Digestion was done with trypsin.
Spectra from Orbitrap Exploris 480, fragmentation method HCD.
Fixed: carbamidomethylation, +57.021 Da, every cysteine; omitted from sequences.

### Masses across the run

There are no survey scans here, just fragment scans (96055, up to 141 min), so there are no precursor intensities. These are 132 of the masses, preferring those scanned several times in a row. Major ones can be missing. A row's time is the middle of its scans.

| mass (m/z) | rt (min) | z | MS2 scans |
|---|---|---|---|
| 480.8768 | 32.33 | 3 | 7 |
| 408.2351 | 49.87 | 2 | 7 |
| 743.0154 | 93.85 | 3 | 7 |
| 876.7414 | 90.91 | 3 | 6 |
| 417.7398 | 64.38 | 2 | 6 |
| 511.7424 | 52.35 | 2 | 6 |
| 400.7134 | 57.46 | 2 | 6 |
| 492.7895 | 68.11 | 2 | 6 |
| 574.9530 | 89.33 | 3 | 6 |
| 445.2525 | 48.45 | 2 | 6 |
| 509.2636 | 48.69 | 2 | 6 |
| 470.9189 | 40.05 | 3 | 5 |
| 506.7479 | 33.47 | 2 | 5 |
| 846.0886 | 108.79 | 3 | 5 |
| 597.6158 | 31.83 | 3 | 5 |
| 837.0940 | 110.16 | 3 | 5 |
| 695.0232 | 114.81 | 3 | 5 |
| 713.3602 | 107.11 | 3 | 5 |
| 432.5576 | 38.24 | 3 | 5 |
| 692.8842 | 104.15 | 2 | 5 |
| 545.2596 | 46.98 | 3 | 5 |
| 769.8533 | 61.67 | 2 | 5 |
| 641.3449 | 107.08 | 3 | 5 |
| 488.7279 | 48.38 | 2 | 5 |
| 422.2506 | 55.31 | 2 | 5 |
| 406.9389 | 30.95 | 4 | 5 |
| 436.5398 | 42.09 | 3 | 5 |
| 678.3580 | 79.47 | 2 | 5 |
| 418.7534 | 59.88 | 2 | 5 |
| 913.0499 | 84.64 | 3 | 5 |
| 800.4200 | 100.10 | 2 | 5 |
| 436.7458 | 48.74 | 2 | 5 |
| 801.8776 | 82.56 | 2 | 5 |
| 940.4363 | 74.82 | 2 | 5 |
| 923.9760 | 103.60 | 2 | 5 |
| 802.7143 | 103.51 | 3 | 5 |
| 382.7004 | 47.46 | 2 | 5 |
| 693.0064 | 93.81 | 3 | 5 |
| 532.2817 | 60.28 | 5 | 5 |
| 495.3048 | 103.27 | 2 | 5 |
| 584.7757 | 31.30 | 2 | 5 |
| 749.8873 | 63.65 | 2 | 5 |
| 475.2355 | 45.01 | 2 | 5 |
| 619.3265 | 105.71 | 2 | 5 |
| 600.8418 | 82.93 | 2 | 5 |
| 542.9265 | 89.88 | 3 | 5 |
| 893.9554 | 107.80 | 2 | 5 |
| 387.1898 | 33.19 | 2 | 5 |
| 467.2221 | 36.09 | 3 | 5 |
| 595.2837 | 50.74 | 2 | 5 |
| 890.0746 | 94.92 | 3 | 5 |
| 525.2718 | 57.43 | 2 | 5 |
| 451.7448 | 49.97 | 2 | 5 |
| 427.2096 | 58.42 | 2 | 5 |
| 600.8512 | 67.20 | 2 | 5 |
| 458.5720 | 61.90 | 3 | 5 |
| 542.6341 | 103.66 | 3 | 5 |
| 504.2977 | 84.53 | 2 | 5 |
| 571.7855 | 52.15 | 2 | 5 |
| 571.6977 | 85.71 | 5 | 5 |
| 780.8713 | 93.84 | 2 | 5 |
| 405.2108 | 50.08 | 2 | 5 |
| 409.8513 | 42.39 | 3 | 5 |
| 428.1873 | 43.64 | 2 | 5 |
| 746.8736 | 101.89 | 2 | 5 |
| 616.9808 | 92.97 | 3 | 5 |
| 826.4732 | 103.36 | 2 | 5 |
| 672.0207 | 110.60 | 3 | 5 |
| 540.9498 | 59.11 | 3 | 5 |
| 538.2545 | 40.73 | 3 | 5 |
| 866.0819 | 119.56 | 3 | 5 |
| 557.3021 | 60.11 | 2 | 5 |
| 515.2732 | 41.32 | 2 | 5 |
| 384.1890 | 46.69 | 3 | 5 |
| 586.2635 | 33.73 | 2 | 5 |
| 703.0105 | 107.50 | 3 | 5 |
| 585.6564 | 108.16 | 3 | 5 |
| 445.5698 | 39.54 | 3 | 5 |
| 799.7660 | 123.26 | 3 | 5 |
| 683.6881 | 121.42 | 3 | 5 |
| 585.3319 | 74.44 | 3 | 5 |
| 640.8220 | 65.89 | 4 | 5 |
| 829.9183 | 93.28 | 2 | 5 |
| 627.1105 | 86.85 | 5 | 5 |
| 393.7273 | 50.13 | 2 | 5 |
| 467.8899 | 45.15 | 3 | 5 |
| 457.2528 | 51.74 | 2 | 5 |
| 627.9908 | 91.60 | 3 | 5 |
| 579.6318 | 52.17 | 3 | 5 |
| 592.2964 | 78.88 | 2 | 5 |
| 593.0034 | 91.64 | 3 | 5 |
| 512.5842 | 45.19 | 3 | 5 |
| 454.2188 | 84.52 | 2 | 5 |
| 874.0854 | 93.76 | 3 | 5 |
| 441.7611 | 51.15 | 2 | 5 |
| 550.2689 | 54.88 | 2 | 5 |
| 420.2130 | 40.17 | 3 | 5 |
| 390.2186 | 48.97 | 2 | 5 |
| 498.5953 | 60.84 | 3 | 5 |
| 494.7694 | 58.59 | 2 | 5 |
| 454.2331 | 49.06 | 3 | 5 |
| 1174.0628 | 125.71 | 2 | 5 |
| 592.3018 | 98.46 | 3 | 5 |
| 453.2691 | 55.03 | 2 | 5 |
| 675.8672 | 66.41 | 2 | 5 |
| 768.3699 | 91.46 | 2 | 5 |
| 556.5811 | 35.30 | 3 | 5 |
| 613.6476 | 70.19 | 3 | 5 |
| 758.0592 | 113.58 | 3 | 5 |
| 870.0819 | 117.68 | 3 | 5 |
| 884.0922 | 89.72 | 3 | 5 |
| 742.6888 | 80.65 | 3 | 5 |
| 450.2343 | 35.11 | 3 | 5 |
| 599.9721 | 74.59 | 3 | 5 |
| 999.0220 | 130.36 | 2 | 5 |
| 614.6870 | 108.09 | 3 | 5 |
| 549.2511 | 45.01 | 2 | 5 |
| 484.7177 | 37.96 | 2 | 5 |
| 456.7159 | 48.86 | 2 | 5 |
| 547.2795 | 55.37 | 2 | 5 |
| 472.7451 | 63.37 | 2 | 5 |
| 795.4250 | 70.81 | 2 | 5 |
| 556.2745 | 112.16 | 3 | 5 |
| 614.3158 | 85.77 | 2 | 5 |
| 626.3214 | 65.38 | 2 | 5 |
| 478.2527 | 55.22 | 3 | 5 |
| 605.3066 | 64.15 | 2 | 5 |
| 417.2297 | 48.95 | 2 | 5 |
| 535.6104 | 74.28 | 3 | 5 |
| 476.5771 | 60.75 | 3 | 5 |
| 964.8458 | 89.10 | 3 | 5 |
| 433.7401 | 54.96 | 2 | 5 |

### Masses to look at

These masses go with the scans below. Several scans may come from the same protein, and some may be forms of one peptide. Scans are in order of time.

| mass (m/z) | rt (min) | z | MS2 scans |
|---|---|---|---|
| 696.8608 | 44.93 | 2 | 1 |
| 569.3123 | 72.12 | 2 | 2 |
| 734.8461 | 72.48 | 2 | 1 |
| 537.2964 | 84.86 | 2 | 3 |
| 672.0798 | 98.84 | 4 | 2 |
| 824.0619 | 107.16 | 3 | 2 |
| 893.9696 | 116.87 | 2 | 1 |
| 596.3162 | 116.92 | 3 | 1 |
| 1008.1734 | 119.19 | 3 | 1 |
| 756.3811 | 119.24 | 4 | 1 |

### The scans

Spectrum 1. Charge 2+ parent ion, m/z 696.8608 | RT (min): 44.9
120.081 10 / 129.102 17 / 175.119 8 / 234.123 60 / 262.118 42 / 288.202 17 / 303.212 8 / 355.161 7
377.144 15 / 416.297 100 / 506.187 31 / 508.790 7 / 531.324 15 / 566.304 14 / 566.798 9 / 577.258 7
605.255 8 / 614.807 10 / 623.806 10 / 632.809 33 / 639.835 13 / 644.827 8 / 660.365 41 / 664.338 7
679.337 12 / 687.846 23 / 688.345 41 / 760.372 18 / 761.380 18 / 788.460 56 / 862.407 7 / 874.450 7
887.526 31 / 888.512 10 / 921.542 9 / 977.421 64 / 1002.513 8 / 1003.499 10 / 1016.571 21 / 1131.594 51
Shortlist: {"NFDEVKEDIRK": "secure"}
Protein: Parvulin-like PPIase (ppiD, Q1MGE3, Rhizobium johnstonii)
Labelled peaks: 120.081 -> immonium F, 129.102 -> y1-H2O+, 234.123 -> a2+, 262.118 -> b2+, 303.212 -> y2+, 377.144 -> b3+, 416.297 -> y3+, 506.187 -> b4+, 508.790 -> y8++, 531.324 -> y4+, 566.304 -> y9++, 577.258 -> a5+, 605.255 -> b5+, 623.806 -> b10++, 639.835 -> y10++, 660.365 -> y5+, 687.846 -> p-H2O++, 688.345 -> p-NH3++, 788.460 -> y6+, 887.526 -> y7+, 977.421 -> b8+, 1016.571 -> y8+, 1131.594 -> y9+

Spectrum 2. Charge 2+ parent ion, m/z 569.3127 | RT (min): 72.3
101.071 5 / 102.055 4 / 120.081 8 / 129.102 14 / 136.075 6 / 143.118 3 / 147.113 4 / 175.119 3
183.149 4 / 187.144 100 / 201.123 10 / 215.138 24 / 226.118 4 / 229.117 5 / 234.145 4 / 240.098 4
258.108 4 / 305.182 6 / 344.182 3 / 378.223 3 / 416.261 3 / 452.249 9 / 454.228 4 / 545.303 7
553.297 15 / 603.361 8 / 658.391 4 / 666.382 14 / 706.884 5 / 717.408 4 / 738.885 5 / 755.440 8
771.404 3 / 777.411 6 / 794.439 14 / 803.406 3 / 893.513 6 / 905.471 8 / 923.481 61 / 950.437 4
Shortlist: {"TIEQLTFASK": "secure"}
Protein: Parvulin-like PPIase (ppiD, Q1MGE3, Rhizobium johnstonii)
Labelled peaks: 101.071 -> immonium Q, 102.055 -> immonium E, 120.081 -> immonium F, 129.102 -> y1-H2O+, 147.113 -> y1+, 187.144 -> a2+, 215.138 -> b2+, 234.145 -> y2+, 240.098 -> internal-EQ-H2O, 258.108 -> internal-EQ, 305.182 -> y3+, 344.182 -> b3+, 452.249 -> y4+, 454.228 -> b4-H2O+, 553.297 -> y5+, 666.382 -> y6+, 777.411 -> y7-NH3+, 794.439 -> y7+, 905.471 -> y8-H2O+, 923.481 -> y8+
Looks chimeric with: VEGM[Oxidation]RPYTPLELAGR/3 at m/z 568.96, with 175.119 -> y1+, 229.117 -> b2+, 416.261 -> y4+, 545.303 -> y5+, 658.391 -> y6+, 755.440 -> y7+, 950.437 -> b8+

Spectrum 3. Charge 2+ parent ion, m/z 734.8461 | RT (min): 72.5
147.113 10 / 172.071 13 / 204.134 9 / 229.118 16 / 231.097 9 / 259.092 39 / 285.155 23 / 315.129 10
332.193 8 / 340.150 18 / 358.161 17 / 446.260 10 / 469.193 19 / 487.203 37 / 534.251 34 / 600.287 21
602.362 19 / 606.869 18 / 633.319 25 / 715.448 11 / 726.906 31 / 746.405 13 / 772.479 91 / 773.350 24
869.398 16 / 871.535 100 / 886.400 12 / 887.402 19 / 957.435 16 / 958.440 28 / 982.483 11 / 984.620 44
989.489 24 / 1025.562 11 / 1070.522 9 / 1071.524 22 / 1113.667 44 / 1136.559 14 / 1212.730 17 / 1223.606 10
Shortlist: {"SGTSFDQLVSDQGK": "secure"}
Protein: Parvulin-like PPIase (ppiD, Q1MGE3, Rhizobium johnstonii)
Labelled peaks: 147.113 -> y1+, 204.134 -> y2+, 315.129 -> b4-H2O+, 332.193 -> y3+, 534.251 -> y5+, 633.319 -> y6+, 746.405 -> y7+, 989.489 -> y9+, 1136.559 -> y10+
Looks chimeric with: GNLLLANPDANEAR/2 at m/z 734.38, with 172.071 -> b2+, 285.155 -> b3+, 886.400 -> y8+, 957.435 -> y9+, 1070.522 -> y10+

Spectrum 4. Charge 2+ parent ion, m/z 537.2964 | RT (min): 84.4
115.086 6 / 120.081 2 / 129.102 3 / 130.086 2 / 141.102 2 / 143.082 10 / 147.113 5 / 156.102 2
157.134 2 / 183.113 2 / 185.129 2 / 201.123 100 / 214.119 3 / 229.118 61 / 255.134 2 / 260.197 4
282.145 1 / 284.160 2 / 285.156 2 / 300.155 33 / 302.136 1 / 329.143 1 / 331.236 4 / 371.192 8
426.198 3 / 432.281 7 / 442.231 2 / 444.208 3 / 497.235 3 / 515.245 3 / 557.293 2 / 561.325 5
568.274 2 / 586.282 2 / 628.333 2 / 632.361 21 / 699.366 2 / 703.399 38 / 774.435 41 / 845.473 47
Shortlist: {"DLAAAAETALK": "secure"}
Protein: Parvulin-like PPIase (ppiD, Q1MGE3, Rhizobium johnstonii)
Labelled peaks: 115.086 -> internal-AA-CO, 129.102 -> y1-H2O+, 130.086 -> y1-NH3+, 143.082 -> internal-AA, 147.113 -> y1+, 157.134 -> internal-LA-CO, 185.129 -> internal-LA, 201.123 -> a2+, 214.119 -> internal-AAA, 229.118 -> b2+, 260.197 -> y2+, 282.145 -> b3-H2O+, 285.156 -> internal-AAAA, 300.155 -> b3+, 302.136 -> internal-AET, 331.236 -> y3+, 371.192 -> b4+, 432.281 -> y4+, 442.231 -> b5+, 561.325 -> y5+, 632.361 -> y6+, 703.399 -> y7+, 774.435 -> y8+, 845.473 -> y9+

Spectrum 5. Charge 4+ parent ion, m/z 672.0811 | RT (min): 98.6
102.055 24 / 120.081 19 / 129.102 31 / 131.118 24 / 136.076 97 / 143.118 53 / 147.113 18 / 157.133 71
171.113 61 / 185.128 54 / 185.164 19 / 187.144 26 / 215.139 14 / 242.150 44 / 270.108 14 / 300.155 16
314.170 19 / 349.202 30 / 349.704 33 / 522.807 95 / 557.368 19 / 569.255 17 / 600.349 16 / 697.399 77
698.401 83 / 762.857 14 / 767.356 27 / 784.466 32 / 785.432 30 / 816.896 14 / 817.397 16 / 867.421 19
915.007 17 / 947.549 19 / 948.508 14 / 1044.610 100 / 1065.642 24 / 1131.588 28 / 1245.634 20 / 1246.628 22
Shortlist: {"LQPGDIADAATVTDDQIHEAFDKSK": "uncertain"}
Protein: Parvulin-like PPIase (ppiD, Q1MGE3, Rhizobium johnstonii), if the peptide is right
Labelled peaks: 102.055 -> immonium E, 120.081 -> immonium F, 129.102 -> y1-H2O+, 147.113 -> y1+, 242.150 -> b2+, 767.356 -> y13++, 816.896 -> y14++, 817.397 -> y14++ isotope, 867.421 -> y15++
Looks chimeric with: GLEPYINPLTVK/2 at m/z 672.38, with 171.113 -> b2+, 300.155 -> b3+, 557.368 -> y5+, 947.549 -> y8+, 1044.610 -> y9+

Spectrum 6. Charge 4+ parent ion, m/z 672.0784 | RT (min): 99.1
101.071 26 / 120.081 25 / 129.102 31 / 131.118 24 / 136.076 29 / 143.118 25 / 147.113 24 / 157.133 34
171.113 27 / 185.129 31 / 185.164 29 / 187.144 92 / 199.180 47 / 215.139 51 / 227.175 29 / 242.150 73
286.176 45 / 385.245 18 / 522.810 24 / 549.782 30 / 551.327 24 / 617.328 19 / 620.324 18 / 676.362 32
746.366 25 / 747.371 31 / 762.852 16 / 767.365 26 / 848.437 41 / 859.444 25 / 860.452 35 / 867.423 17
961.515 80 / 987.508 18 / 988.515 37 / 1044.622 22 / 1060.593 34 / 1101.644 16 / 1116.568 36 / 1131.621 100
Shortlist: {"LQPGDIADAATVTDDQIHEAFDKSK": "uncertain"}
Protein: Parvulin-like PPIase (ppiD, Q1MGE3, Rhizobium johnstonii), if the peptide is right
Labelled peaks: 101.071 -> immonium Q, 120.081 -> immonium F, 129.102 -> y1-H2O+, 147.113 -> y1+, 242.150 -> b2+, 767.365 -> y13++, 867.423 -> y15++

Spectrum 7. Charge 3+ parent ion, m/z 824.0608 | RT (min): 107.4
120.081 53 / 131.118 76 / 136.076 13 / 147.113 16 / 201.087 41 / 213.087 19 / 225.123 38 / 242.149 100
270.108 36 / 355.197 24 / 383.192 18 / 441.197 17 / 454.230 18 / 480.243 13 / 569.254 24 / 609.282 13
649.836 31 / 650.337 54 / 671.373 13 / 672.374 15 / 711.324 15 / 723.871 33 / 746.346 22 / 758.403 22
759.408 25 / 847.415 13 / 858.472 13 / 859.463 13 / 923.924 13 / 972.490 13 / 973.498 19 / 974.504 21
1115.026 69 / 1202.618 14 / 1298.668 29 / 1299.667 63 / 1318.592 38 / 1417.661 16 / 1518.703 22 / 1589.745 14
Shortlist: {"LQPGDIADAATVTDDQIHEAFDK": "probable"}
Protein: Parvulin-like PPIase (ppiD, Q1MGE3, Rhizobium johnstonii)
Labelled peaks: 120.081 -> immonium F, 147.113 -> y1+, 225.123 -> b2-NH3+, 242.149 -> b2+, 270.108 -> internal-PGD, 383.192 -> internal-PGDI, 454.230 -> internal-PGDIA, 480.243 -> y4+, 569.254 -> internal-PGDIAD, 609.282 -> y5+, 746.346 -> y6+, 923.924 -> y17++, 1115.026 -> y21++, 1318.592 -> y11+, 1417.661 -> y12+, 1518.703 -> y13+, 1589.745 -> y14+

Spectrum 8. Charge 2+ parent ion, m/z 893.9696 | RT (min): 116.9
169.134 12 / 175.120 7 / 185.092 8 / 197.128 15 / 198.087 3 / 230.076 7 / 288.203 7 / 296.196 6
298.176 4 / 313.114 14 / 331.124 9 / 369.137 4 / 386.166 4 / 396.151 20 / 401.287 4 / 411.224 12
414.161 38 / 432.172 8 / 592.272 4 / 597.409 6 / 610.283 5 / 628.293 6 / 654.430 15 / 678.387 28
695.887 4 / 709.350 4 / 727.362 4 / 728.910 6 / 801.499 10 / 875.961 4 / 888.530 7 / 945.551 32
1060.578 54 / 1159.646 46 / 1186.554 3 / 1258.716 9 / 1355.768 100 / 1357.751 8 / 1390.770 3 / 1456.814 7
Shortlist: {"DGGTTPVVDGSFGPVILR": "secure"}
Protein: Parvulin-like PPIase (ppiD, Q1MGE3, Rhizobium johnstonii)
Labelled peaks: 169.134 -> internal-PV-CO, 175.120 -> y1+, 197.128 -> internal-PV, 230.076 -> b3+, 288.203 -> y2+, 296.196 -> internal-PVV, 298.176 -> internal-TPV, 313.114 -> b4-H2O+, 331.124 -> b4+, 401.287 -> y3+, 411.224 -> internal-PVVD, 414.161 -> b5-H2O+, 432.172 -> b5+, 597.409 -> y5+, 610.283 -> b7-H2O+, 628.293 -> b7+, 654.430 -> y6+, 678.387 -> y13++, 709.350 -> b8-H2O+, 727.362 -> b8+, 728.910 -> y14++, 801.499 -> y7+, 888.530 -> y8+, 945.551 -> y9+, 1060.578 -> y10+, 1159.646 -> y11+, 1258.716 -> y12+, 1355.768 -> y13+, 1456.814 -> y14+

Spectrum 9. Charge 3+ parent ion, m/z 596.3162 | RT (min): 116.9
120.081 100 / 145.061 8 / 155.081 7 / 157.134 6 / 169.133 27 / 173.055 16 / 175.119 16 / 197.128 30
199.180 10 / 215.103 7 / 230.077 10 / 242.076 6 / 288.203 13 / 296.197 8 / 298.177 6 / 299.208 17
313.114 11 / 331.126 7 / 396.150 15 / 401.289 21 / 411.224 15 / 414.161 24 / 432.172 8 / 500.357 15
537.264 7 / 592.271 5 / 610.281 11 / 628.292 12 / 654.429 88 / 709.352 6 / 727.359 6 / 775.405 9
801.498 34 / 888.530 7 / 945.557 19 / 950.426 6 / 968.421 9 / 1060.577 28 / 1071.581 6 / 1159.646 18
The same neutral mass as scan 8, at another charge and at about the same time. Shared peaks include scan 8's y2+, y3+, y6+, y7+, y8+, y9+, y10+ and y11+.
Shortlist: {"DGGTTPVVDGSFGPVILR": "secure"}
Protein: Parvulin-like PPIase (ppiD, Q1MGE3, Rhizobium johnstonii)
Labelled peaks: 120.081 -> immonium F, 145.061 -> a2+, 155.081 -> internal-GP, 169.133 -> internal-PV-CO, 173.055 -> b2+, 175.119 -> y1+, 197.128 -> internal-PV, 215.103 -> internal-VD, 230.077 -> b3+, 288.203 -> y2+, 296.197 -> internal-PVV, 298.177 -> internal-TPV, 299.208 -> y5++, 313.114 -> b4-H2O+, 331.126 -> b4+, 401.289 -> y3+, 411.224 -> internal-PVVD, 414.161 -> b5-H2O+, 432.172 -> b5+, 500.357 -> y4+, 610.281 -> b7-H2O+, 628.292 -> b7+, 654.429 -> y6+, 709.352 -> b8-H2O+, 727.359 -> b8+, 801.498 -> y7+, 888.530 -> y8+, 945.557 -> y9+, 1060.577 -> y10+, 1159.646 -> y11+

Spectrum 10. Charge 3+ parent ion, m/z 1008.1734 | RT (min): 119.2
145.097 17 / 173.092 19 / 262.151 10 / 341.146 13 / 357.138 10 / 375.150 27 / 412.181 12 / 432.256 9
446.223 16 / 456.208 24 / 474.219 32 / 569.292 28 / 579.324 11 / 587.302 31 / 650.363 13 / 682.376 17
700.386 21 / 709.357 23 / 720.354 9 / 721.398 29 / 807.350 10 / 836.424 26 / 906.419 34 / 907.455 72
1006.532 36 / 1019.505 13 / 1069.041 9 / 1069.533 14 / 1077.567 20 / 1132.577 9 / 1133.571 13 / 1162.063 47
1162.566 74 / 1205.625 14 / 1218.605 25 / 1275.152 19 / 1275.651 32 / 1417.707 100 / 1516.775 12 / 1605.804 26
Shortlist: {"TASDVLLGEFTEDKVPDQAVADAAFAVSR": "secure"}
Protein: Parvulin-like PPIase (ppiD, Q1MGE3, Rhizobium johnstonii)
Labelled peaks: 145.097 -> a2+, 173.092 -> b2+, 262.151 -> y2+, 341.146 -> internal-PDQ, 357.138 -> b4-H2O+, 375.150 -> b4+, 412.181 -> internal-PDQA, 432.256 -> y4+, 446.223 -> a5+, 456.208 -> b5-H2O+, 474.219 -> b5+, 569.292 -> b6-H2O+, 579.324 -> y5+, 587.302 -> b6+, 650.363 -> y6+, 682.376 -> b7-H2O+, 700.386 -> b7+, 709.357 -> y14++, 721.398 -> y7+, 836.424 -> y8+, 907.455 -> y9+, 1006.532 -> y10+, 1077.567 -> y11+, 1162.063 -> y22++, 1162.566 -> y22++ isotope, 1205.625 -> y12+, 1218.605 -> y23++, 1275.152 -> y24++, 1275.651 -> y24++ isotope, 1417.707 -> y14+, 1516.775 -> y15+, 1605.804 -> b15+

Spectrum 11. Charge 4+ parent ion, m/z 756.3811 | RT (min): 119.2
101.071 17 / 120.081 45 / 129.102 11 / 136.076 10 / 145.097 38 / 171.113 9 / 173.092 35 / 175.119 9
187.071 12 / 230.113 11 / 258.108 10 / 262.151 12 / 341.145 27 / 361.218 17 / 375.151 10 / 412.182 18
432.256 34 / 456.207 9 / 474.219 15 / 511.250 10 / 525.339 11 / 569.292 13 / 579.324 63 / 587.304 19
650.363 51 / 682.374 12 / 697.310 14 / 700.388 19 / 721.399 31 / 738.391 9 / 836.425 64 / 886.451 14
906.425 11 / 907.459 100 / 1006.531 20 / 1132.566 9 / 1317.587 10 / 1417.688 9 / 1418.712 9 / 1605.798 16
Same neutral mass as scan 10, at another charge and at about the same time. Shared peaks include that scan's y2+, y4+, y5+, y6+, y7+, y8+, y9+ and y10+.
Shortlist: {"TASDVLLGEFTEDKVPDQAVADAAFAVSR": "secure"}
Protein: Parvulin-like PPIase (ppiD, Q1MGE3, Rhizobium johnstonii)
Labelled peaks: 101.071 -> immonium Q, 120.081 -> immonium F, 145.097 -> a2+, 171.113 -> internal-LG, 173.092 -> b2+, 175.119 -> y1+, 187.071 -> internal-GE, 258.108 -> internal-ADA, 262.151 -> y2+, 341.145 -> internal-PDQ, 361.218 -> y3+, 375.151 -> b4+, 412.182 -> internal-PDQA, 432.256 -> y4+, 456.207 -> b5-H2O+, 474.219 -> b5+, 511.250 -> internal-PDQAV, 569.292 -> b6-H2O+, 579.324 -> y5+, 587.304 -> b6+, 650.363 -> y6+, 682.374 -> b7-H2O+, 700.388 -> b7+, 721.399 -> y7+, 836.425 -> y8+, 886.451 -> b9+, 907.459 -> y9+, 1006.531 -> y10+, 1605.798 -> b15+

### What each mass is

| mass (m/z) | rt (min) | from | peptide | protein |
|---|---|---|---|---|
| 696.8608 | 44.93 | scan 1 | NFDEVKEDIRK | ppiD |
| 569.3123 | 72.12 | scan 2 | TIEQLTFASK | ppiD |
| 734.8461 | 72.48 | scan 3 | SGTSFDQLVSDQGK | ppiD |
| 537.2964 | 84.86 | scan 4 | DLAAAAETALK | ppiD |
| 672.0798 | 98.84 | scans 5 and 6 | LQPGDIADAATVTDDQIHEAFDKSK (uncertain) | ppiD, if the peptide is right |
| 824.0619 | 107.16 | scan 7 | LQPGDIADAATVTDDQIHEAFDK | ppiD |
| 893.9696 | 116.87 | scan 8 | DGGTTPVVDGSFGPVILR | ppiD |
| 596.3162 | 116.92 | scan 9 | DGGTTPVVDGSFGPVILR | ppiD |
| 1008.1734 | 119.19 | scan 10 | TASDVLLGEFTEDKVPDQAVADAAFAVSR | ppiD |
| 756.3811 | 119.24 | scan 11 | TASDVLLGEFTEDKVPDQAVADAAFAVSR | ppiD |

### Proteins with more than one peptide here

- Scans 1, 2, 3, 4, 7, 8, 9, 10 and 11: 7 peptides of Parvulin-like PPIase (ppiD, Q1MGE3, Rhizobium johnstonii). These scans cover residues 237-259, 271-352 and 363-373 of its 630 residues. Scans 5 and 6 may belong here too.